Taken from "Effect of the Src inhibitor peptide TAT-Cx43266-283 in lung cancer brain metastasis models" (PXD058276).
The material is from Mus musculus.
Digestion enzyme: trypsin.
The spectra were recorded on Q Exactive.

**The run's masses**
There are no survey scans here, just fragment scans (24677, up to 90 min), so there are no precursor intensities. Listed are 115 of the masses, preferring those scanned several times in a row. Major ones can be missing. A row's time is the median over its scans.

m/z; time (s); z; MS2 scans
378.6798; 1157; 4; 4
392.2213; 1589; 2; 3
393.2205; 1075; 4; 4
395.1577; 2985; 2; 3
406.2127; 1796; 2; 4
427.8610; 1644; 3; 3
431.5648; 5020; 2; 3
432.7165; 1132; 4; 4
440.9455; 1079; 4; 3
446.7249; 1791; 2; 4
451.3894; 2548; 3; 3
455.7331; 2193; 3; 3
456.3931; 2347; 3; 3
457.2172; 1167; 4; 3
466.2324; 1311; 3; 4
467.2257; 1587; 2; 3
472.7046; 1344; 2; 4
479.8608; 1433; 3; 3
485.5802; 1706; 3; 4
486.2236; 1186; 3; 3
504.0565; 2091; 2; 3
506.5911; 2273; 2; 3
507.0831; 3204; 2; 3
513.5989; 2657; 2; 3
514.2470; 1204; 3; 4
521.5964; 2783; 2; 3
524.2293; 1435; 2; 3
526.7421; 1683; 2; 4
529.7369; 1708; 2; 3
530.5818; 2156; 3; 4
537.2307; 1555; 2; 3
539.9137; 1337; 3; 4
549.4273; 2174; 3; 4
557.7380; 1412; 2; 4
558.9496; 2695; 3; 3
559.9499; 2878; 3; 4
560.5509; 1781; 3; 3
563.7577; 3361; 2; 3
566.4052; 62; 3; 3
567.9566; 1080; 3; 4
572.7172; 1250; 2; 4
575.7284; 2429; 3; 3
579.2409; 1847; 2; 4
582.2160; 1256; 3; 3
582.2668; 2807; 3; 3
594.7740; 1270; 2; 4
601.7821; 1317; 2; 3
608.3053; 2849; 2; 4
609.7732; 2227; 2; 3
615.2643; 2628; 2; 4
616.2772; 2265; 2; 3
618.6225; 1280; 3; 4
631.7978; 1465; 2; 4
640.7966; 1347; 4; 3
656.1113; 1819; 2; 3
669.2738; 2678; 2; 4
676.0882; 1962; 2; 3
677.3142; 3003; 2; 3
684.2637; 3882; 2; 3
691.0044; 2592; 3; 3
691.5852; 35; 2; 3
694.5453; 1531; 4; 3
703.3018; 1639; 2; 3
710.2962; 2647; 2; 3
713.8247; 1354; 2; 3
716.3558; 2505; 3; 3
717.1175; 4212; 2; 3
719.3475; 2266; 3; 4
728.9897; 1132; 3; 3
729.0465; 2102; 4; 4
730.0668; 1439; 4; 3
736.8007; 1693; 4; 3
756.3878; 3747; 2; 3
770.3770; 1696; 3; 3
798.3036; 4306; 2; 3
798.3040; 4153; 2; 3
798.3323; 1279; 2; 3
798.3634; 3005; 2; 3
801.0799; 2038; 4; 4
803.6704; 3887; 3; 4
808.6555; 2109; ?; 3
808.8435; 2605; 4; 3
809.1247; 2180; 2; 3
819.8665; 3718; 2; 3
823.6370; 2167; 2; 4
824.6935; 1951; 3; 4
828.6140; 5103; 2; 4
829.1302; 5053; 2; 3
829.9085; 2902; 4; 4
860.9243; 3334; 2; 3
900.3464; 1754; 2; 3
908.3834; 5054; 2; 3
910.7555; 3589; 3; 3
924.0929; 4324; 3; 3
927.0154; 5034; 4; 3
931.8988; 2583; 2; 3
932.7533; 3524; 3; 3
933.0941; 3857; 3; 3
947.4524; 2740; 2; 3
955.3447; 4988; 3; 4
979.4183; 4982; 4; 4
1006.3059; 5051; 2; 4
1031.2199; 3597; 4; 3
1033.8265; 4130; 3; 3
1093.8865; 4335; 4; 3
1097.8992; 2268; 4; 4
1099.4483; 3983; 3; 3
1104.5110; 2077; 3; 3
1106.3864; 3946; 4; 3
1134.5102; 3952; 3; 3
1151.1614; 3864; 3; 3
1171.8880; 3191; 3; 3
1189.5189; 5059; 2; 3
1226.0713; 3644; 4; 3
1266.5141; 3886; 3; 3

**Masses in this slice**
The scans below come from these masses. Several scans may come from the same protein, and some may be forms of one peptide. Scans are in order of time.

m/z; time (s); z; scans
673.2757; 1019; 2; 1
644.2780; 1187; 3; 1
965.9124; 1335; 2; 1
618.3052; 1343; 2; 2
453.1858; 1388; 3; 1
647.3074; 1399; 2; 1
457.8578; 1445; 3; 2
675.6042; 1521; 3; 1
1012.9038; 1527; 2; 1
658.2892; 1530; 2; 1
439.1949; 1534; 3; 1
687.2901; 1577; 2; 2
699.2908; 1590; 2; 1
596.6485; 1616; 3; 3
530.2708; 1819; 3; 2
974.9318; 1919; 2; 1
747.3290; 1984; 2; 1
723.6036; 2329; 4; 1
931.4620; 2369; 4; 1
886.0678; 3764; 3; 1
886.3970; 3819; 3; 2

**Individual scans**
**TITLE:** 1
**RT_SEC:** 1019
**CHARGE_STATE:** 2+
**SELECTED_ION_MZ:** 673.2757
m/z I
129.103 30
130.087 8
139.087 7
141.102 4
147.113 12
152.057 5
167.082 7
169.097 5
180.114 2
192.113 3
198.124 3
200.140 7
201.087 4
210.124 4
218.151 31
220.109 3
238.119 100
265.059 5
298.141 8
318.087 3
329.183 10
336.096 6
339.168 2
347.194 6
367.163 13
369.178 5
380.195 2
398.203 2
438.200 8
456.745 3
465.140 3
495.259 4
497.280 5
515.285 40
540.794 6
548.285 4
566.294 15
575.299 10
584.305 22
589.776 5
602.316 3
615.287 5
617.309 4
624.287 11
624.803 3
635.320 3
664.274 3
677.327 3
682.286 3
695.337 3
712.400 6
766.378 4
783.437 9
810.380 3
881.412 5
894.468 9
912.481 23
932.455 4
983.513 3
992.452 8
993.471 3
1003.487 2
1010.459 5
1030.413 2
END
Peaks accounted for: {"y1": 147.113, "y2": 218.151, "y3": 347.194, "y5": 515.285, "y6": 682.286, "y7": 810.380, "y8": 881.412, "y9": 1010.459, "y11^2+": 589.776, "b2": 265.059, "b3": 336.096, "b4": 465.140, "b6": 664.274, "y1-H2O": 129.103, "y1-NH3": 130.087, "y2-H2O": 200.140, "y3-H2O": 329.183, "y5-H2O": 497.280, "y6-H3PO4": 584.305, "y7-H3PO4": 712.400, "y8-H3PO4": 783.437, "y9-H3PO4": 912.481, "y9-H2O": 992.452, "y9-H3PO4^2+": 456.745, "y10-H3PO4": 983.513, "y11-H3PO4^2+": 540.794, "b2-H3PO4": 167.082, "b3-H3PO4": 238.119, "b3-H2O": 318.087, "b4-H3PO4": 367.163, "b5-H3PO4": 438.200, "b6-H3PO4": 566.294, "prec-H3PO4^2+": 624.287, "internal PA-CO": 141.102, "internal PA": 169.097, "internal AE": 201.087, "internal PAE": 298.141, "internal PAEA": 369.178}
ID: S[Phospho]PAEAKS[Phospho]PAEAK (99%)
Protein: Neurofilament heavy polypeptide (Nefh, P19246)

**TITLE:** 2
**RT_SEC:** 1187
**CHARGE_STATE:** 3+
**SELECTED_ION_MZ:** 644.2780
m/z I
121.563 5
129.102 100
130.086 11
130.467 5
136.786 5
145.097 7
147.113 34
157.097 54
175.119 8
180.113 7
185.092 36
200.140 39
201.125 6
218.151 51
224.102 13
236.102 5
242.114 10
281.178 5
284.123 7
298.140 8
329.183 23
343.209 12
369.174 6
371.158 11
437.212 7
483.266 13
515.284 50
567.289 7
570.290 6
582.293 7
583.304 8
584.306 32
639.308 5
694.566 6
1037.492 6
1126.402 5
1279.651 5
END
Peaks accounted for: {"y1": 147.113, "y2": 218.151, "y5": 515.284, "b2": 185.092, "b3": 242.114, "b4": 371.158, "b6": 570.290, "y1-H2O": 129.102, "y1-NH3": 130.086, "y2-H2O": 200.140, "y2-NH3": 201.125, "y3-H2O": 329.183, "y6-H3PO4": 584.306, "b3-H2O": 224.102, "b7-H3PO4": 639.308, "a2": 157.097, "internal PGE": 284.123, "internal PAE": 298.140}
ID: SPGEAKS[Phospho]PSEAKS[Phospho]PAEAK (85%); SPGEAKSPS[Phospho]EAKS[Phospho]PAEAK (10%)
Protein: Neurofilament heavy polypeptide (Nefh, P19246)

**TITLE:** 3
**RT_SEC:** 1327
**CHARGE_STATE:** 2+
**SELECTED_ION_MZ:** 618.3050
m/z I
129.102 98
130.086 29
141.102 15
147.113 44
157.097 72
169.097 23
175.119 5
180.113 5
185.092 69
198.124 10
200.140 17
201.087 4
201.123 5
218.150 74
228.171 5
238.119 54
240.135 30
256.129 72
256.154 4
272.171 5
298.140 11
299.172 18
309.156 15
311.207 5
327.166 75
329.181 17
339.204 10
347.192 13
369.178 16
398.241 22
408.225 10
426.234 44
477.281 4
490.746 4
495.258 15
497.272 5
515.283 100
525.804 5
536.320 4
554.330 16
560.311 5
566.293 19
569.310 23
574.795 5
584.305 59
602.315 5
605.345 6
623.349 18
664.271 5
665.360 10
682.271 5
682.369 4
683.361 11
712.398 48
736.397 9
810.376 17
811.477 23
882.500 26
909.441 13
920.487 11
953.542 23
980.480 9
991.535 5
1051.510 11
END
Peaks accounted for: {"y1": 147.113, "y2": 218.150, "y3": 347.192, "y5": 515.283, "y7": 810.376, "y8": 909.441, "y9": 980.480, "y9^2+": 490.746, "y10": 1051.510, "y11^2+": 574.795, "b2": 185.092, "b3": 256.129, "b4": 327.166, "b5": 426.234, "b6": 554.330, "y1-H2O": 129.102, "y1-NH3": 130.086, "y2-H2O": 200.140, "y2-NH3": 201.123, "y3-H2O": 329.181, "y5-H2O": 497.272, "y6-H3PO4": 584.305, "y6-H2O": 664.271, "y7-H3PO4": 712.398, "y9-H3PO4": 882.500, "y10-H3PO4": 953.542, "y11-H3PO4^2+": 525.804, "b3-H2O": 238.119, "b4-H2O": 309.156, "b5-H2O": 408.225, "b6-H2O": 536.320, "b7-H3PO4": 623.349, "b10-H3PO4": 920.487, "a2": 157.097, "a4": 299.172, "a5": 398.241, "internal PA-CO": 141.102, "internal PA": 169.097, "internal AE": 201.087, "internal VK": 228.171, "internal PAA": 240.135, "internal PAE": 298.140, "internal PAAV": 339.204, "internal PAEA": 369.178}
ID: SPAAVKS[Phospho]PAEAK (99%)
Protein: Neurofilament heavy polypeptide (Nefh, P19246)

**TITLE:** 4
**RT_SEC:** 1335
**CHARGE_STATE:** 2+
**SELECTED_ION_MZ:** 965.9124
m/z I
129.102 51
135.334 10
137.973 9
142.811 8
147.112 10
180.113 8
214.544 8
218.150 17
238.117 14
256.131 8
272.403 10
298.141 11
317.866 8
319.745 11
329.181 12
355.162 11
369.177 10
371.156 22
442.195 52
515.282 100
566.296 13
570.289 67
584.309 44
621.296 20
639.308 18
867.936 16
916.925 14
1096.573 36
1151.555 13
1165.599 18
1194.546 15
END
Same neutral mass as scan 2, in a different charge state, but 2 min later. The peaks in common include scan 2's b4, b6, y1, y2 and y5.
Peaks accounted for: {"y1": 147.112, "y2": 218.150, "y5": 515.282, "y11": 1194.546, "b4": 371.156, "b5": 442.195, "b6": 570.289, "y1-H2O": 129.102, "y3-H2O": 329.181, "y6-H3PO4": 584.309, "y11-H3PO4": 1096.573, "b7-H3PO4": 639.308, "prec-H3PO4^2+": 916.925, "internal PAE": 298.141, "internal PGEA": 355.162, "internal PAEA": 369.177}
ID: SPGEAKS[Phospho]PSEAKS[Phospho]PAEAK (85%)
Protein: Neurofilament heavy polypeptide (Nefh, P19246)

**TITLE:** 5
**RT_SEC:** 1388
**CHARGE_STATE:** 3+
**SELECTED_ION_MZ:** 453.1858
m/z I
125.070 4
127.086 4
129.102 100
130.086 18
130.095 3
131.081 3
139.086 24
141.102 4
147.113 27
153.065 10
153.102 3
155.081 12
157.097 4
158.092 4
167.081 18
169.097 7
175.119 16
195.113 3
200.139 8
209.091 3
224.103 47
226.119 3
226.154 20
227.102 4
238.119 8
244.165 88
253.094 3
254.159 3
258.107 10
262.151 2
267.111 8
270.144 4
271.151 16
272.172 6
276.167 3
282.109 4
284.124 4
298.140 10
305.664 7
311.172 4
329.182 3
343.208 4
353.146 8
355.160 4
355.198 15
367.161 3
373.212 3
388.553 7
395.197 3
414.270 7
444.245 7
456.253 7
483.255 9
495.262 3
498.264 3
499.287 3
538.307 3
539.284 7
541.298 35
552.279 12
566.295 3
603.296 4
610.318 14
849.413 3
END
Peaks accounted for: {"y1": 147.113, "y2": 244.165, "y4": 444.245, "y5": 541.298, "y5^2+": 271.151, "y1-H2O": 129.102, "y1-NH3": 130.086, "y2-H2O": 226.154, "y3-H2O": 355.198, "y6-H3PO4": 610.318, "y6-H3PO4^2+": 305.664, "y10-H3PO4^2+": 498.264, "b2-H3PO4": 167.081, "b3-H3PO4": 224.103, "b4-H3PO4": 353.146, "b6-H3PO4": 552.279, "internal PG-CO": 127.086, "internal PA-CO": 141.102, "internal PG": 155.081, "internal PA": 169.097, "internal AK": 200.139, "internal EP-H2O": 209.091, "internal EP": 227.102, "internal GEA": 258.107, "internal PGE": 284.124, "internal PAE": 298.140, "internal EAK-H2O": 311.172, "internal EAK": 329.182, "internal PGEA": 355.160, "internal PGEAK": 483.255}
ID: S[Phospho]PGEAKS[Phospho]PAEPK (99%)
Protein: Neurofilament heavy polypeptide (Nefh, P19246)

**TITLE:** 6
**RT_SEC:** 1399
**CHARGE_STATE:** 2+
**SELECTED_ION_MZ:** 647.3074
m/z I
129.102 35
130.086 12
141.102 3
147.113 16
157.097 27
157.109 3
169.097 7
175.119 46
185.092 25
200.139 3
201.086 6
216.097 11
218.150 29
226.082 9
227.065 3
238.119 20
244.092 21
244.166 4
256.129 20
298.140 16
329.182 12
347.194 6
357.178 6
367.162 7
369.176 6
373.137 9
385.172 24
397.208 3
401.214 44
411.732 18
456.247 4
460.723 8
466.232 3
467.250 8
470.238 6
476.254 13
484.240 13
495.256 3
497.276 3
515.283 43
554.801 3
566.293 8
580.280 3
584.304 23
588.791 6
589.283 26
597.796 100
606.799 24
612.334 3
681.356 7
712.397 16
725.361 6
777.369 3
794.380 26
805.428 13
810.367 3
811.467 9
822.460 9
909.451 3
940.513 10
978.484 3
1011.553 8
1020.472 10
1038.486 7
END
Peaks accounted for: {"y1": 147.113, "y2": 218.150, "y3": 347.194, "y5": 515.283, "y7": 810.367, "y8": 909.451, "y9": 1038.486, "b2": 185.092, "b3": 256.129, "b4": 385.172, "b5": 484.240, "b6": 612.334, "y1-H2O": 129.102, "y1-NH3": 130.086, "y2-H2O": 200.139, "y3-H2O": 329.182, "y5-H2O": 497.276, "y6-H3PO4": 584.304, "y7-H3PO4": 712.397, "y8-H3PO4": 811.467, "y9-H3PO4": 940.513, "y9-H2O": 1020.472, "y10-H3PO4": 1011.553, "y11-H3PO4^2+": 554.801, "b3-H2O": 238.119, "b4-H2O": 367.162, "b5-H2O": 466.232, "b7-H3PO4": 681.356, "b10-H3PO4": 978.484, "a2": 157.097, "a4": 357.178, "a5": 456.247, "internal PA-CO": 141.102, "internal PA": 169.097, "internal AE": 201.086, "internal PAE": 298.140, "internal PAEA": 369.176, "internal PAEV": 397.208}
ID: SPAEVKS[Phospho]PAEAK (99%)
Protein: Neurofilament heavy polypeptide (Nefh, P19246)

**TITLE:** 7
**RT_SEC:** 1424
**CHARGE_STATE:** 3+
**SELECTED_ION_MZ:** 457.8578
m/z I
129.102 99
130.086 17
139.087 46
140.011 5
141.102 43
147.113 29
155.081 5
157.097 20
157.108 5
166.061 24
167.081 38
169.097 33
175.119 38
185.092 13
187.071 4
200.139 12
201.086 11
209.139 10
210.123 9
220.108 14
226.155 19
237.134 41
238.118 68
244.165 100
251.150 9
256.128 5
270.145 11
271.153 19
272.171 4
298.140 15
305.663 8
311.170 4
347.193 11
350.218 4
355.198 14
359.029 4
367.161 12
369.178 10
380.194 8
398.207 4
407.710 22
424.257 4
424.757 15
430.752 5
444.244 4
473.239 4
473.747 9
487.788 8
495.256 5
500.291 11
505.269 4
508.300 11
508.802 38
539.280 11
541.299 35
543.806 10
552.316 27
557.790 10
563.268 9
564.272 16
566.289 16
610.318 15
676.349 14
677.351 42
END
Peaks accounted for: {"y1": 147.113, "y2": 244.165, "y4": 444.244, "y5": 541.299, "y5^2+": 271.153, "y1-H2O": 129.102, "y1-NH3": 130.086, "y2-H2O": 226.155, "y3-H2O": 355.198, "y6-H3PO4": 610.318, "y6-H3PO4^2+": 305.663, "y10-H3PO4^2+": 505.269, "b2-H3PO4": 167.081, "b3-H3PO4": 238.118, "b4-H3PO4": 367.161, "b6-H3PO4": 566.289, "a1": 140.011, "internal PAE": 298.140, "internal PAEA": 369.178}
ID: S[Phospho]PAEAKS[Phospho]PAEPK (99%)
Protein: Neurofilament heavy polypeptide (Nefh, P19246)

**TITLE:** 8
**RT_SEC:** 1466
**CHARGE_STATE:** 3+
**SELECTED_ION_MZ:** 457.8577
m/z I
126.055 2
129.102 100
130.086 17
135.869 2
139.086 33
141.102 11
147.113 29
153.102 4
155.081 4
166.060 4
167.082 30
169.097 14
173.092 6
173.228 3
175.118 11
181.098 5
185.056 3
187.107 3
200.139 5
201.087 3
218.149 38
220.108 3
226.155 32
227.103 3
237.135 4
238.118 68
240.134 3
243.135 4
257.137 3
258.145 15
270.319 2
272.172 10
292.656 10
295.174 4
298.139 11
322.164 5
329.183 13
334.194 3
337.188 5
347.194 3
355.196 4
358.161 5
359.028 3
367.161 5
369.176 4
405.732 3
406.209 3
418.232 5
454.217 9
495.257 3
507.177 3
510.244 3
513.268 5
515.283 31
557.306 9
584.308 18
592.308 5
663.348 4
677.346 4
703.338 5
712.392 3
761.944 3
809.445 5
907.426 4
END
Peaks accounted for: {"y1": 147.113, "y2": 218.149, "y3": 347.194, "y4": 418.232, "y5": 515.283, "y5^2+": 258.145, "y8": 907.426, "y8^2+": 454.217, "y1-H2O": 129.102, "y1-NH3": 130.086, "y2-H2O": 200.139, "y3-H2O": 329.183, "y6-H3PO4": 584.308, "y6-H3PO4^2+": 292.656, "y7-H3PO4": 712.392, "y8-H3PO4": 809.445, "b2-H3PO4": 167.082, "b3-H3PO4": 238.118, "b4-H3PO4": 367.161, "b6-H3PO4": 592.308, "internal PA-CO": 141.102, "internal PA": 169.097, "internal AE-CO": 173.092, "internal AE": 201.087, "internal PK": 226.155, "internal EP": 227.103, "internal PAE": 298.139, "internal EPK-H2O": 337.188, "internal EPK": 355.196, "internal PAEA": 369.176}
ID: S[Phospho]PAEPKS[Phospho]PAEAK (99%)
Protein: Neurofilament heavy polypeptide (Nefh, P19246)

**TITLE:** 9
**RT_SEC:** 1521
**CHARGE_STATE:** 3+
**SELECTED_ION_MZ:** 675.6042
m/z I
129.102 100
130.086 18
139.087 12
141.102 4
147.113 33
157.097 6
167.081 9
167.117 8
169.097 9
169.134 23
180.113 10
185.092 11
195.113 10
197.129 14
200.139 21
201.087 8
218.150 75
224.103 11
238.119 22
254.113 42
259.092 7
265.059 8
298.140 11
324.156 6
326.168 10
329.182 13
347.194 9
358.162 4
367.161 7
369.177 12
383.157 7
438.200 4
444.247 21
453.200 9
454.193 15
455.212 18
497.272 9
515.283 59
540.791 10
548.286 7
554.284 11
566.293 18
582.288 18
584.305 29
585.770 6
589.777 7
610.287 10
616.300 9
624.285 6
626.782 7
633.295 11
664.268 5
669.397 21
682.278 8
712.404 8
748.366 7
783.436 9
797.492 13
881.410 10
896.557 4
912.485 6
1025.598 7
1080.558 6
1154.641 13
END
Against scan 1, the neutral mass is about 679.25 Da heavier. Shared peaks include scan 1's b2, y1, y2, y3, y5, y6, y8 and y11^2+.
Peaks accounted for: {"y1": 147.113, "y2": 218.150, "y3": 347.194, "y5": 515.283, "y6": 682.278, "y8": 881.410, "y11^2+": 589.777, "b2": 265.059, "y1-H2O": 129.102, "y1-NH3": 130.086, "y2-H2O": 200.139, "y3-H2O": 329.182, "y5-H2O": 497.272, "y6-H3PO4": 584.305, "y6-H2O": 664.268, "y7-H3PO4": 712.404, "y8-H3PO4": 783.436, "y9-H3PO4": 912.485, "y11-H3PO4^2+": 540.791, "y12-H3PO4^2+": 624.285, "b2-H3PO4": 167.081, "b3-H3PO4": 254.113, "b4-H3PO4": 383.157, "b5-H3PO4": 454.193, "b6-H3PO4": 582.288, "internal PA-CO": 141.102, "internal PS-CO": 157.097, "internal PA": 169.097, "internal PS": 185.092, "internal EA": 201.087, "internal PAE": 298.140, "internal PAEA": 369.177}
ID: S[Phospho]PSEAKS[Phospho]PAEAKS[Phospho]PAEAK (75%); SPS[Phospho]EAKS[Phospho]PAEAKS[Phospho]PAEAK (25%)
Protein: Neurofilament heavy polypeptide (Nefh, P19246)

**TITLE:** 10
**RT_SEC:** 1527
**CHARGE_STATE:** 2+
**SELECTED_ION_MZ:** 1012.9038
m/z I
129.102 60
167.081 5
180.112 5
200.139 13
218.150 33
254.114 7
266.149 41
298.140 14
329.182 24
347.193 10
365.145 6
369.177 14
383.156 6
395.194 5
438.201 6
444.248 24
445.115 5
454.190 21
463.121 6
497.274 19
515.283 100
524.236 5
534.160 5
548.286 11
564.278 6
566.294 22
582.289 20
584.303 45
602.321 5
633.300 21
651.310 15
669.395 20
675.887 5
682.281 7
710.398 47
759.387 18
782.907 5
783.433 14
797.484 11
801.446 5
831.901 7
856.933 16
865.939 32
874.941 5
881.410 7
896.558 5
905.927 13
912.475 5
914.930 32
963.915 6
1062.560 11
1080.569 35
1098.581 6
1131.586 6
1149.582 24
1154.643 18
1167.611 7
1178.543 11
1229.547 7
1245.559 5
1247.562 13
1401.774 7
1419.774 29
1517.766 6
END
Against scan 1, this peptide measures about 679.26 Da heavier. Shared peaks include that scan's y2, y3, y5, y6 and y8.
Peaks accounted for: {"y2": 218.150, "y3": 347.193, "y5": 515.283, "y6": 682.281, "y8": 881.410, "y11": 1178.543, "y1-H2O": 129.102, "y2-H2O": 200.139, "y3-H2O": 329.182, "y5-H2O": 497.274, "y6-H3PO4": 584.303, "y8-H3PO4": 783.433, "y9-H3PO4": 912.475, "y11-H3PO4": 1080.569, "y12-H3PO4": 1247.562, "b2-H3PO4": 167.081, "b3-H3PO4": 254.114, "b4-H3PO4": 383.156, "b4-H2O": 463.121, "b5-H3PO4": 454.190, "b5-H2O": 534.160, "b6-H3PO4": 582.289, "b12-H3PO4": 1245.559, "prec-H3PO4^2+": 963.915, "internal PAE": 298.140, "internal PAEA": 369.177}
ID: S[Phospho]PSEAKS[Phospho]PAEAKS[Phospho]PAEAK (98%)
Protein: Neurofilament heavy polypeptide (Nefh, P19246)

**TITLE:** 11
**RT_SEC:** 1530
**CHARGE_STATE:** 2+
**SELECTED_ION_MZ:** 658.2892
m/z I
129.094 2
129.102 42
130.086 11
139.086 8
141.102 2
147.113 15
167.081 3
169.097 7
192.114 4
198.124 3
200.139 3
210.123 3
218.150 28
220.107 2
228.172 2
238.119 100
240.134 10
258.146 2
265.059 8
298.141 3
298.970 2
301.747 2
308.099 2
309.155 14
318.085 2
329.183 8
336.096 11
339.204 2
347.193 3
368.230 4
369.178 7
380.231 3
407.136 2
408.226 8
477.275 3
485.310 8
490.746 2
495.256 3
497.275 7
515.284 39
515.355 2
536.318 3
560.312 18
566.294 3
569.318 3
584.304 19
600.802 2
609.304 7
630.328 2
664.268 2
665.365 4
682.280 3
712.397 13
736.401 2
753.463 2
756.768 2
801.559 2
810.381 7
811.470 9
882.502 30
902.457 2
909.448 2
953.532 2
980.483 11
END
Against scan 3, the neutral mass is about 79.97 Da heavier. Recurring here: that scan's y1, y2, y3, y5, y7, y8, y9 and y9^2+. Moved by the same mass: that scan's b2 to 265.059, b3 to 336.096, b4 to 407.136.
Peaks accounted for: {"y1": 147.113, "y2": 218.150, "y3": 347.193, "y5": 515.284, "y6": 682.280, "y7": 810.381, "y8": 909.448, "y9": 980.483, "y9^2+": 490.746, "b2": 265.059, "b3": 336.096, "b4": 407.136, "y1-H2O": 129.102, "y1-NH3": 130.086, "y2-H2O": 200.139, "y3-H2O": 329.183, "y5-H2O": 497.275, "y6-H3PO4": 584.304, "y6-H2O": 664.268, "y7-H3PO4": 712.397, "y8-H3PO4": 811.470, "y9-H3PO4": 882.502, "y10-H3PO4": 953.532, "y10-H3PO4^2+": 477.275, "b2-H3PO4": 167.081, "b3-H3PO4": 238.119, "b3-H2O": 318.085, "b4-H3PO4": 309.155, "b5-H3PO4": 408.226, "b6-H3PO4": 536.318, "a3": 308.099, "prec-H3PO4^2+": 609.304, "internal PA-CO": 141.102, "internal PA": 169.097, "internal VK": 228.172, "internal PAA": 240.134, "internal PAE": 298.141, "internal PAAV": 339.204, "internal PAEA": 369.178}
ID: S[Phospho]PAAVKS[Phospho]PAEAK (99%)
Protein: Neurofilament heavy polypeptide (Nefh, P19246)

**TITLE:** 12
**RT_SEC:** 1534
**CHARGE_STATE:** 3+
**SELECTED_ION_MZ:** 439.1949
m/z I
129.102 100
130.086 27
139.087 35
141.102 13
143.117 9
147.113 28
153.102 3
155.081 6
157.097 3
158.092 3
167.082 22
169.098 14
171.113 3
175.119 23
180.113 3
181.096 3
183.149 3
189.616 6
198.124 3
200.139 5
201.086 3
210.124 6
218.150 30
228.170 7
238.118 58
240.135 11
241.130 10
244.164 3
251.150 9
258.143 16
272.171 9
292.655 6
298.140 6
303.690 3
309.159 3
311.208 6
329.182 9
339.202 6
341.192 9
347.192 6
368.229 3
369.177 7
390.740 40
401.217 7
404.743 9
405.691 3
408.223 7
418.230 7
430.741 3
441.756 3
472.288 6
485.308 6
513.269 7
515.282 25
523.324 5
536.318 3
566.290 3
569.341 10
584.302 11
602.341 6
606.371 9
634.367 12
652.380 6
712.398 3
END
Same neutral mass as scan 11, in a different charge state and at about the same time. Recurring here: that scan's y1, y2, y3 and y5.
Peaks accounted for: {"y1": 147.113, "y2": 218.150, "y3": 347.192, "y4": 418.230, "y5": 515.282, "y5^2+": 258.143, "y7^2+": 405.691, "y1-H2O": 129.102, "y1-NH3": 130.086, "y2-H2O": 200.139, "y3-H2O": 329.182, "y6-H3PO4": 584.302, "y6-H3PO4^2+": 292.655, "y7-H3PO4": 712.398, "y9-H3PO4^2+": 441.756, "b2-H3PO4": 167.082, "b3-H3PO4": 238.118, "b4-H3PO4": 309.159, "b5-H3PO4": 408.223, "b6-H3PO4": 536.318, "internal PAA": 240.135, "internal PAE": 298.140, "internal PAAV": 339.202, "internal PAEA": 369.177}
ID: S[Phospho]PAAVKS[Phospho]PAEAK (99%)
Protein: Neurofilament heavy polypeptide (Nefh, P19246)

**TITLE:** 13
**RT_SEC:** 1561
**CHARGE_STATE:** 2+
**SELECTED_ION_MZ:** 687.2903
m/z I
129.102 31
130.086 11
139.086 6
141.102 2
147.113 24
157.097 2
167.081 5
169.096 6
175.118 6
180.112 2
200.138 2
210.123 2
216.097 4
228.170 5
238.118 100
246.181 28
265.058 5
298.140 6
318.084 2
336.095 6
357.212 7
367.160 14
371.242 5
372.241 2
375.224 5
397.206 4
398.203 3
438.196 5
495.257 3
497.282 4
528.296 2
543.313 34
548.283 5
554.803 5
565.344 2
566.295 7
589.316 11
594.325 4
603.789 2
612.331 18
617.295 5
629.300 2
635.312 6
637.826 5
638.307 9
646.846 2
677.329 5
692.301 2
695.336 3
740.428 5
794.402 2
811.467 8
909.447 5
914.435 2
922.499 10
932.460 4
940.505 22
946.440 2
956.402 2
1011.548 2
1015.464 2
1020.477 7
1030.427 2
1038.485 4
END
Peaks accounted for: {"y1": 147.113, "y2": 246.181, "y3": 375.224, "y5": 543.313, "y8": 909.447, "y9": 1038.485, "y11^2+": 603.789, "b2": 265.058, "b3": 336.095, "y1-H2O": 129.102, "y1-NH3": 130.086, "y2-H2O": 228.170, "y3-H2O": 357.212, "y6-H3PO4": 612.331, "y6-H2O": 692.301, "y7-H3PO4": 740.428, "y8-H3PO4": 811.467, "y9-H3PO4": 940.505, "y9-H2O": 1020.477, "y10-H3PO4": 1011.548, "y11-H3PO4^2+": 554.803, "b2-H3PO4": 167.081, "b3-H3PO4": 238.118, "b3-H2O": 318.084, "b4-H3PO4": 367.160, "b5-H3PO4": 438.196, "b6-H3PO4": 566.295, "b10-H3PO4": 1030.427, "prec-H3PO4^2+": 638.307, "internal PA-CO": 141.102, "internal PA": 169.096, "internal AK": 200.138, "internal PAE": 298.140, "internal PAEV": 397.206}
ID: S[Phospho]PAEAKS[Phospho]PAEVK (99%)
Protein: Neurofilament heavy polypeptide (Nefh, P19246)

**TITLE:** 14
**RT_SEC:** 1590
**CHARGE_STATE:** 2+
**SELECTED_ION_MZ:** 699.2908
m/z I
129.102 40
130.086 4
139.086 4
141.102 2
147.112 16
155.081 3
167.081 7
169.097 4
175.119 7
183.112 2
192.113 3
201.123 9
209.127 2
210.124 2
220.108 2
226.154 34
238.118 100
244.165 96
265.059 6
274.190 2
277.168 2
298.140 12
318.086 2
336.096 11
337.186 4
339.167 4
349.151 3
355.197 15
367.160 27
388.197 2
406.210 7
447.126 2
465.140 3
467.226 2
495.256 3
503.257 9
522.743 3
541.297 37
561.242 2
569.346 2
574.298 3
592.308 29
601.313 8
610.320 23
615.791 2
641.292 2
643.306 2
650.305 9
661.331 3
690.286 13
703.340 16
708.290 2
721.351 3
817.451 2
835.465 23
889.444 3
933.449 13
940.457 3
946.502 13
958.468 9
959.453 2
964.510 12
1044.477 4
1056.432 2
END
Peaks accounted for: {"y1": 147.112, "y2": 244.165, "y5": 541.297, "y6": 708.290, "y8": 933.449, "y8^2+": 467.226, "y11^2+": 615.791, "b2": 265.059, "b3": 336.096, "b4": 465.140, "b6": 690.286, "y1-H2O": 129.102, "y1-NH3": 130.086, "y2-H2O": 226.154, "y3-H2O": 355.197, "y6-H3PO4": 610.320, "y8-H3PO4": 835.465, "y9-H3PO4": 964.510, "y9-H2O": 1044.477, "y9-H2O^2+": 522.743, "b2-H3PO4": 167.081, "b3-H3PO4": 238.118, "b3-H2O": 318.086, "b4-H3PO4": 367.160, "b4-H2O": 447.126, "b6-H3PO4": 592.308, "b10-H3PO4": 1056.432, "prec-H3PO4^2+": 650.305, "internal PA-CO": 141.102, "internal PA": 169.097, "internal PAE": 298.140, "internal PKS[Phospho]PA": 561.242}
ID: S[Phospho]PAEPKS[Phospho]PAEPK (99%)
Protein: Neurofilament heavy polypeptide (Nefh, P19246)

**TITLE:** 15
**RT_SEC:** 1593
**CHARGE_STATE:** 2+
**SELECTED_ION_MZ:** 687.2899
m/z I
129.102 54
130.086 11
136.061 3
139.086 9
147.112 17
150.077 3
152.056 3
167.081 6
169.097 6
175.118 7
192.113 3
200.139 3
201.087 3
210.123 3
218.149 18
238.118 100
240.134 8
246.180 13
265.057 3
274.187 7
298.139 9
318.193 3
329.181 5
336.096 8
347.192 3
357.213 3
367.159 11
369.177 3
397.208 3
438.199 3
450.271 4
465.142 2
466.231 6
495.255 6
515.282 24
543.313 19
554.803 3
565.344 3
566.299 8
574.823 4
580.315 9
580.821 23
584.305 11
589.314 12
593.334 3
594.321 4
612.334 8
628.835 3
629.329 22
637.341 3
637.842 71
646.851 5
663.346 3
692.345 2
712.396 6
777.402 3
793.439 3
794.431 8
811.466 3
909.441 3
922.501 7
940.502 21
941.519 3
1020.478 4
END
Relative to scan 6, the neutral mass is about 79.96 Da heavier. Recurring here: scan 6's y1, y2, y3, y5 and y8. Moved by the same mass: that scan's b2 to 265.057, b3 to 336.096, b4 to 465.142.
Peaks accounted for: {"y1": 147.112, "y2": 218.149, "y3": 347.192, "y5": 515.282, "y8": 909.441, "b2": 265.057, "b3": 336.096, "b4": 465.142, "y1-H2O": 129.102, "y1-NH3": 130.086, "y2-H2O": 200.139, "y3-H2O": 329.181, "y6-H3PO4": 584.305, "y7-H3PO4": 712.396, "y8-H3PO4": 811.466, "y9-H3PO4": 940.502, "y9-H2O": 1020.478, "y11-H3PO4^2+": 554.803, "b2-H3PO4": 167.081, "b3-H3PO4": 238.118, "b4-H3PO4": 367.159, "b5-H3PO4": 466.231, "b6-H3PO4": 594.321, "internal PA": 169.097, "internal AE": 201.087, "internal PAE": 298.139, "internal EVK": 357.213, "internal PAEA": 369.177, "internal PAEV": 397.208}
ID: S[Phospho]PAEVKS[Phospho]PAEAK (99%)
Protein: Neurofilament heavy polypeptide (Nefh, P19246)

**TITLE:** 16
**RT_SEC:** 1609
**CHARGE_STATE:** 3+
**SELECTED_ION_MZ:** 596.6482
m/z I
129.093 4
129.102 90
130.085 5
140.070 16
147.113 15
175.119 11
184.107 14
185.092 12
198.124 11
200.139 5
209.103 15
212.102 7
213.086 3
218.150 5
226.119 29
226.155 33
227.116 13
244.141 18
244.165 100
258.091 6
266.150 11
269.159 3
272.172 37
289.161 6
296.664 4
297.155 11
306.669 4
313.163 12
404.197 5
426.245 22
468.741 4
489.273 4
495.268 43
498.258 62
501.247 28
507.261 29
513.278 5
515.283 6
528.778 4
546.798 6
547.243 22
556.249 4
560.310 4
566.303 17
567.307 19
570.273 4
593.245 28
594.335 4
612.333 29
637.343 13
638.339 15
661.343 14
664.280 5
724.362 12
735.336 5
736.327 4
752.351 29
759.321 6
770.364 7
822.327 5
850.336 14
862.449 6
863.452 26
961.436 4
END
Peaks accounted for: {"y1": 147.113, "y2": 218.150, "y5": 515.283, "y6": 612.333, "y6^2+": 306.669, "b2": 200.139, "y1-H2O": 129.102, "y1-NH3": 130.085, "y5-NH3": 498.258, "b3-H3PO4": 269.159}
ID: AKS[Phospho]PVKEDIKPPAEAK (90%)
Protein: Neurofilament heavy polypeptide (Nefh, P19246)

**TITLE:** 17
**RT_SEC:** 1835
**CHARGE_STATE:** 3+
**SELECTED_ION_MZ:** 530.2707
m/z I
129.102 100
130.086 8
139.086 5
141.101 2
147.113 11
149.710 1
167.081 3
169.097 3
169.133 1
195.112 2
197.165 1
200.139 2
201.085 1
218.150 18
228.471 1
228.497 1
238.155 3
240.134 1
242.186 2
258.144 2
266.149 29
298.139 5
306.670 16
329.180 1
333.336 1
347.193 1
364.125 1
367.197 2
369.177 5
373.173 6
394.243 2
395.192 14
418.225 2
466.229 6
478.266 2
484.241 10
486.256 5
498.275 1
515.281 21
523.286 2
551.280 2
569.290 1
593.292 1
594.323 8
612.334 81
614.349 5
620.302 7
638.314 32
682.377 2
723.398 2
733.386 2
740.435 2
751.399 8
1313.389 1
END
Compared with scan 16, the neutral mass is about 199.13 Da lighter. The peaks in common include that scan's y1, y2, y5, y6 and y6^2+.
Peaks accounted for: {"y1": 147.113, "y2": 218.150, "y3": 347.193, "y4": 418.225, "y5": 515.281, "y5^2+": 258.144, "y6": 612.334, "y6^2+": 306.670, "y7": 740.435, "b3": 364.125, "y1-H2O": 129.102, "y1-NH3": 130.086, "y2-H2O": 200.139, "y3-H2O": 329.180, "y6-H2O": 594.323, "y7-NH3": 723.398, "b2-H3PO4": 167.081, "b3-H3PO4": 266.149, "b4-H3PO4": 394.243, "b5-H3PO4": 523.286, "b6-H3PO4": 638.314, "b7-H3PO4": 751.399, "internal PA-CO": 141.101, "internal PA": 169.097, "internal PP": 195.112, "internal AE": 201.085, "internal IK": 242.186, "internal PAE": 298.139, "internal PAEA": 369.177, "internal KED": 373.173, "internal PPAE": 395.192, "internal PPAEA": 466.229, "internal KEDI": 486.256, "internal PVKED": 569.290, "internal PVKEDI": 682.377}
ID: S[Phospho]PVKEDIKPPAEAK (99%)
Protein: Neurofilament heavy polypeptide (Nefh, P19246)

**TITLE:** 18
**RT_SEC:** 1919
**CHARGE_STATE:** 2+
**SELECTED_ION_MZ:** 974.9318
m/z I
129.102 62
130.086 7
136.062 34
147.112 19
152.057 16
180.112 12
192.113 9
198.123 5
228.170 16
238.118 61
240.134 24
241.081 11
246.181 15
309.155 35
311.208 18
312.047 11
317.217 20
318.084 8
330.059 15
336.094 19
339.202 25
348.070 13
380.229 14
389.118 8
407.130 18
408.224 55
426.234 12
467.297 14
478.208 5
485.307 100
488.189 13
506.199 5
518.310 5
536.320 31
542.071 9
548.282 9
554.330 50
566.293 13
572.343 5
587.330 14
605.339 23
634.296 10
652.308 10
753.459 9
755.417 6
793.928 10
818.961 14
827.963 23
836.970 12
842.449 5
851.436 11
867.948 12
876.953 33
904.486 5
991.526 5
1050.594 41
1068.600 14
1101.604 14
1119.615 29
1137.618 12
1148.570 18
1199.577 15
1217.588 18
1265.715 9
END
Relative to scan 11, the neutral mass is about 633.29 Da heavier. Shared peaks include scan 11's b3, b4 and y1. Shifted by that mass: that scan's y2 to 851.436 (y8 here), y5 to 1148.570 (y11 here).
Peaks accounted for: {"y1": 147.112, "y2": 246.181, "y3": 317.217, "y5": 485.307, "y6": 652.308, "y8": 851.436, "y11": 1148.570, "b3": 336.094, "b4": 407.130, "b5": 506.199, "b6": 634.296, "y1-H2O": 129.102, "y1-NH3": 130.086, "y2-H2O": 228.170, "y6-H3PO4": 554.330, "y8-H3PO4": 753.459, "y11-H3PO4": 1050.594, "y12-H3PO4": 1217.588, "y17-H3PO4^2+": 842.449, "b3-H3PO4": 238.118, "b3-H2O": 318.084, "b4-H3PO4": 309.155, "b4-H2O": 389.118, "b5-H3PO4": 408.224, "b5-H2O": 488.189, "b6-H3PO4": 536.320, "b12-H3PO4": 1199.577, "a5": 478.208, "internal PAA": 240.134, "internal PAAV": 339.202, "internal PAAVK": 467.297}
ID: S[Phospho]PAAVKS[Phospho]PAEAKS[Phospho]PAAVK (95%)
Protein: Neurofilament heavy polypeptide (Nefh, P19246)

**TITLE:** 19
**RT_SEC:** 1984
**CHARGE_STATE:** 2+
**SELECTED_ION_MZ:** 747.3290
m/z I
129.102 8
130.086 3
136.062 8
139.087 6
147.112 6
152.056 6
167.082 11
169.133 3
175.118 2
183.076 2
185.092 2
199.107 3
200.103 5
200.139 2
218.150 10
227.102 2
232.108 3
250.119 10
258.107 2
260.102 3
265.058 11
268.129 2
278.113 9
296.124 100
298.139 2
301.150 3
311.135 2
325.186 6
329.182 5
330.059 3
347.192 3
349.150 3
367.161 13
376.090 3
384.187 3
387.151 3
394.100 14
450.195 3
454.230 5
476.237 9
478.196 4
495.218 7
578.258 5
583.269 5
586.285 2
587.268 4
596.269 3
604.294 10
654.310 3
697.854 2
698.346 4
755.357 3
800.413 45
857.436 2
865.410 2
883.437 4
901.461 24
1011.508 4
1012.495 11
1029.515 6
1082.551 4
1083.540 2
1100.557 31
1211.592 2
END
Peaks accounted for: {"y1": 147.112, "y2": 218.150, "y3": 347.192, "y4": 476.237, "y5": 604.294, "y7": 800.413, "y8": 901.461, "y9": 1029.515, "y10": 1100.557, "b2": 265.058, "b3": 394.100, "y1-H2O": 129.102, "y1-NH3": 130.086, "y2-H2O": 200.139, "y3-H2O": 329.182, "y5-H2O": 586.285, "y5-NH3": 587.268, "y9-H2O": 1011.508, "y9-NH3": 1012.495, "y10-H2O": 1082.551, "y10-NH3": 1083.540, "y11-H2O": 1211.592, "b2-H3PO4": 167.082, "b3-H3PO4": 296.124, "b3-H2O": 376.090, "b4-H3PO4": 367.161, "b5-H3PO4": 495.218, "b6-H3PO4": 596.269, "prec-H3PO4^2+": 698.346, "internal TP": 199.107, "internal AQ": 200.103, "internal PE": 227.102, "internal QE": 258.107, "internal PEA": 298.139, "internal AQT": 301.150, "internal PVQ": 325.186, "internal QEE": 387.151, "internal PVQE": 454.230, "internal PVQEE": 583.269, "internal PVQEEA": 654.310}
ID: S[Phospho]PEAQTPVQEEAK (99%)
Protein: Neurofilament heavy polypeptide (Nefh, P19246)

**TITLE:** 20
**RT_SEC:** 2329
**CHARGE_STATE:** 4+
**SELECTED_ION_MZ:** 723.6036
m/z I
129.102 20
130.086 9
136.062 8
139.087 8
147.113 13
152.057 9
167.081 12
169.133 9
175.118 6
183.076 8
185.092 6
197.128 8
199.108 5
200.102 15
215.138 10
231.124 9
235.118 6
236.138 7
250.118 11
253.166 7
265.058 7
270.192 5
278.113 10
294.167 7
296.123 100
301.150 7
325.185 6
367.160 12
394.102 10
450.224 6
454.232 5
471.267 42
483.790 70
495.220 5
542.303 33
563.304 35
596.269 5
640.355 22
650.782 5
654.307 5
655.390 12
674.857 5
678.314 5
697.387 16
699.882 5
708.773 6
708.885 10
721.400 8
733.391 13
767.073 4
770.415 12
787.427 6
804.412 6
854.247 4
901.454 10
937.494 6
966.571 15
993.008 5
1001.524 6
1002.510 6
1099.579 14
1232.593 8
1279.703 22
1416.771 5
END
Compared with scan 19, this peptide measures about 1397.74 Da heavier. Recurring here: scan 19's b2, b3 and y1.
Peaks accounted for: {"y1": 147.113, "y6": 697.387, "y8": 966.571, "y8^2+": 483.790, "y11": 1279.703, "y11^2+": 640.355, "y12": 1416.771, "y12^2+": 708.885, "y16^2+": 937.494, "y17^2+": 1001.524, "y19^2+": 1099.579, "y19^3+": 733.391, "y20^3+": 767.073, "b2": 265.058, "b3": 394.102, "y1-H2O": 129.102, "y1-NH3": 130.086, "y12-H2O^2+": 699.882, "y17-NH3^2+": 993.008, "b2-H3PO4": 167.081, "b3-H3PO4": 296.123, "b4-H3PO4": 367.160, "b5-H3PO4": 495.220, "b6-H3PO4": 596.269, "internal PV-CO": 169.133, "internal PV": 197.128, "internal TP": 199.108, "internal AQ": 200.102, "internal HP": 235.118, "internal IR": 270.192, "internal AQT": 301.150, "internal PVQ": 325.185, "internal PVQE": 454.232, "internal PVQEEA": 654.307}
ID: S[Phospho]PEAQTPVQEEAKHPTDIRPPEQVK (99%)
Protein: Neurofilament heavy polypeptide (Nefh, P19246)

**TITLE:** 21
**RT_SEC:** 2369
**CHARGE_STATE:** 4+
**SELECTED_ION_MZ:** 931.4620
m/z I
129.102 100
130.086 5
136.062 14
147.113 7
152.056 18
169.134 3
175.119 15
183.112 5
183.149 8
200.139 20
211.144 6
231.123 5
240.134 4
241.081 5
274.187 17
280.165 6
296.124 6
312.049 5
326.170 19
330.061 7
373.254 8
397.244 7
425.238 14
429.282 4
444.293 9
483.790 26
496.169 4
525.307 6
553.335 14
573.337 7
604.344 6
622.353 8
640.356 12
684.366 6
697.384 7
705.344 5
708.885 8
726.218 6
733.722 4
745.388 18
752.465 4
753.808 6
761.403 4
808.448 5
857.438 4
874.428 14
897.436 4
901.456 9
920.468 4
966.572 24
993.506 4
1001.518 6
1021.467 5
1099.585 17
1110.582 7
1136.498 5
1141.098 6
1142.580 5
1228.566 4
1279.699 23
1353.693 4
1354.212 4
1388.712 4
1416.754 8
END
Relative to scan 20, the neutral mass is about 831.43 Da heavier. Recurring here: that scan's y8, y8^2+, y11, y11^2+, y12, y12^2+, y17^2+ and y19^2+.
Peaks accounted for: {"y1": 147.113, "y6": 697.384, "y8": 966.572, "y8^2+": 483.790, "y11": 1279.699, "y11^2+": 640.356, "y12": 1416.754, "y12^2+": 708.885, "y14^2+": 808.448, "y17^2+": 1001.518, "y19^2+": 1099.585, "b2": 200.139, "b5": 525.307, "b7": 752.465, "y1-H2O": 129.102, "y1-NH3": 130.086, "y20-H3PO4^2+": 1141.098, "y24-H3PO4^2+": 1353.693, "b2-NH3": 183.112, "b3-NH3": 280.165, "b8-H2O": 901.456, "internal PLD": 326.170, "internal PLDV": 425.238, "internal PLDVK": 553.335}
ID: AKPLDVKS[Phospho]PEAQT[Phospho]PVQEEAKHPTDIRPPEQVK (90%)
Protein: Neurofilament heavy polypeptide (Nefh, P19246)

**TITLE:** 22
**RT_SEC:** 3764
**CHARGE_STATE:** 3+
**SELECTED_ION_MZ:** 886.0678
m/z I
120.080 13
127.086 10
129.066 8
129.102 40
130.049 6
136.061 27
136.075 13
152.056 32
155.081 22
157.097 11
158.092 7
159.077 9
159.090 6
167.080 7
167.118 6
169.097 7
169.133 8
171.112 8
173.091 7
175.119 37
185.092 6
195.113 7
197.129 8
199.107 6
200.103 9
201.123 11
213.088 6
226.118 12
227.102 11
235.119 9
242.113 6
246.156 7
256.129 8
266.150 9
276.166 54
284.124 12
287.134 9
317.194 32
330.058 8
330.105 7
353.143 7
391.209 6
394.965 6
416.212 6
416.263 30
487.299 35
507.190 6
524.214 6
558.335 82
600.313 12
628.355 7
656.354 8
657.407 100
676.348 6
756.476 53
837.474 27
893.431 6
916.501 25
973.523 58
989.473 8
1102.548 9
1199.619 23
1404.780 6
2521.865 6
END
Peaks accounted for: {"y1": 175.119, "y2": 246.156, "y3": 317.194, "y4": 416.263, "y5": 487.299, "y6": 558.335, "y7": 657.407, "y8": 756.476, "y9": 916.501, "y10": 973.523, "y11": 1102.548, "y12": 1199.619, "y12^2+": 600.313, "b2": 129.066, "b3": 200.103, "b4": 287.134, "y1-NH3": 158.092, "internal GP-CO": 127.086, "internal GP": 155.081, "internal AS": 159.077, "internal VA": 171.112, "internal PE-CO": 199.107, "internal SL": 201.123, "internal PE": 227.102, "internal GPE": 284.124}
ID: GAASSTDSLDTLS[Phospho]NGPEGC[Carbamidomethyl]VVAAVAAR (25%); GAASS[Phospho]TDSLDTLSNGPEGC[Carbamidomethyl]VVAAVAAR (25%); GAASSTDS[Phospho]LDTLSNGPEGC[Carbamidomethyl]VVAAVAAR (25%); GAASSTDSLDT[Phospho]LSNGPEGC[Carbamidomethyl]VVAAVAAR (10%)
Protein: Neurofilament heavy polypeptide (Nefh, P19246)

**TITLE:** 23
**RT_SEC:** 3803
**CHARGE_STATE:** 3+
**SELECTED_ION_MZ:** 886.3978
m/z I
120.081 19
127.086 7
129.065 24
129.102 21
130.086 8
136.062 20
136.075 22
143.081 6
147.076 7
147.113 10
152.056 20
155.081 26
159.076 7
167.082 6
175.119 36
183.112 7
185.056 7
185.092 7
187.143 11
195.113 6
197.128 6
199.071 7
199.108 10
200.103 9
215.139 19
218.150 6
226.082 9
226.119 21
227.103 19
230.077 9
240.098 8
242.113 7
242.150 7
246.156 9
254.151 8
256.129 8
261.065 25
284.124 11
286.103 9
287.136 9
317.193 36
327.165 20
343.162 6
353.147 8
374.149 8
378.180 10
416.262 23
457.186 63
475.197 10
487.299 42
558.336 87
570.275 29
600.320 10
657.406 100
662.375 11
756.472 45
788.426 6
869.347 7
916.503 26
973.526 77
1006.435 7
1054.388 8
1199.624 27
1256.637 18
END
Peaks accounted for: {"y1": 175.119, "y2": 246.156, "y3": 317.193, "y4": 416.262, "y5": 487.299, "y6": 558.336, "y7": 657.406, "y8": 756.472, "y9": 916.503, "y10": 973.526, "y12": 1199.624, "y12^2+": 600.320, "y13": 1256.637, "b2": 129.065, "b3": 200.103, "b4": 287.136, "b11": 1006.435, "internal GP-CO": 127.086, "internal AA": 143.081, "internal GP": 155.081, "internal AS": 159.076, "internal TL-CO": 187.143, "internal TL-H2O": 197.128, "internal PE-CO": 199.108, "internal TL": 215.139, "internal PE": 227.103, "internal VAA": 242.150, "internal GPE": 284.124}
ID: GAASSTDSLDTLS[Phospho]N[Deamidated]GPEGC[Carbamidomethyl]VVAAVAAR (85%)
Protein: Neurofilament heavy polypeptide (Nefh, P19246)

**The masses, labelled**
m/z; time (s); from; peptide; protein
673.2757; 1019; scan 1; S[Phospho]PAEAKS[Phospho]PAEAK; Nefh
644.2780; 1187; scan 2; SPGEAKS[Phospho]PSEAKS[Phospho]PAEAK (site uncertain); Nefh
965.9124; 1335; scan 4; SPGEAKS[Phospho]PSEAKS[Phospho]PAEAK; Nefh
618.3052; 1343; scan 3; SPAAVKS[Phospho]PAEAK; Nefh
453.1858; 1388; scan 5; S[Phospho]PGEAKS[Phospho]PAEPK; Nefh
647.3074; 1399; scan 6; SPAEVKS[Phospho]PAEAK; Nefh
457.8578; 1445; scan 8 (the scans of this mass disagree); S[Phospho]PAEPKS[Phospho]PAEAK; Nefh
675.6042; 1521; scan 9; S[Phospho]PSEAKS[Phospho]PAEAKS[Phospho]PAEAK (site uncertain); Nefh
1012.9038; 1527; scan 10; S[Phospho]PSEAKS[Phospho]PAEAKS[Phospho]PAEAK; Nefh
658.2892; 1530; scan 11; S[Phospho]PAAVKS[Phospho]PAEAK; Nefh
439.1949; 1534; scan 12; S[Phospho]PAAVKS[Phospho]PAEAK; Nefh
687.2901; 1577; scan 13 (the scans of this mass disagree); S[Phospho]PAEAKS[Phospho]PAEVK; Nefh
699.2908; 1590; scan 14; S[Phospho]PAEPKS[Phospho]PAEPK; Nefh
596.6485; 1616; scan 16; AKS[Phospho]PVKEDIKPPAEAK; Nefh
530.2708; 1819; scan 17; S[Phospho]PVKEDIKPPAEAK; Nefh
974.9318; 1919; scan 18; S[Phospho]PAAVKS[Phospho]PAEAKS[Phospho]PAAVK; Nefh
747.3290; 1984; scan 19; S[Phospho]PEAQTPVQEEAK; Nefh
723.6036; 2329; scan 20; S[Phospho]PEAQTPVQEEAKHPTDIRPPEQVK; Nefh
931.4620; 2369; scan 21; AKPLDVKS[Phospho]PEAQT[Phospho]PVQEEAKHPTDIRPPEQVK; Nefh
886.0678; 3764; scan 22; GAASSTDSLDTLS[Phospho]NGPEGC[Carbamidomethyl]VVAAVAAR (site uncertain); Nefh
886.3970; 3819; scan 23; GAASSTDSLDTLS[Phospho]N[Deamidated]GPEGC[Carbamidomethyl]VVAAVAAR; Nefh

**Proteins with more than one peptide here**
- Scans 1, 2, 3, 4, 5, 6, 7, 8, 9, 10, 11, 12, 13, 14, 15, 16, 17, 18, 19, 20, 21, 22 and 23: 17 peptides of Neurofilament heavy polypeptide (Nefh, P19246). These scans cover residues 67-93, 553-582, 589-612, 667-678, 697-708, 721-738, 793-808 and 827-858 of its 1090 residues.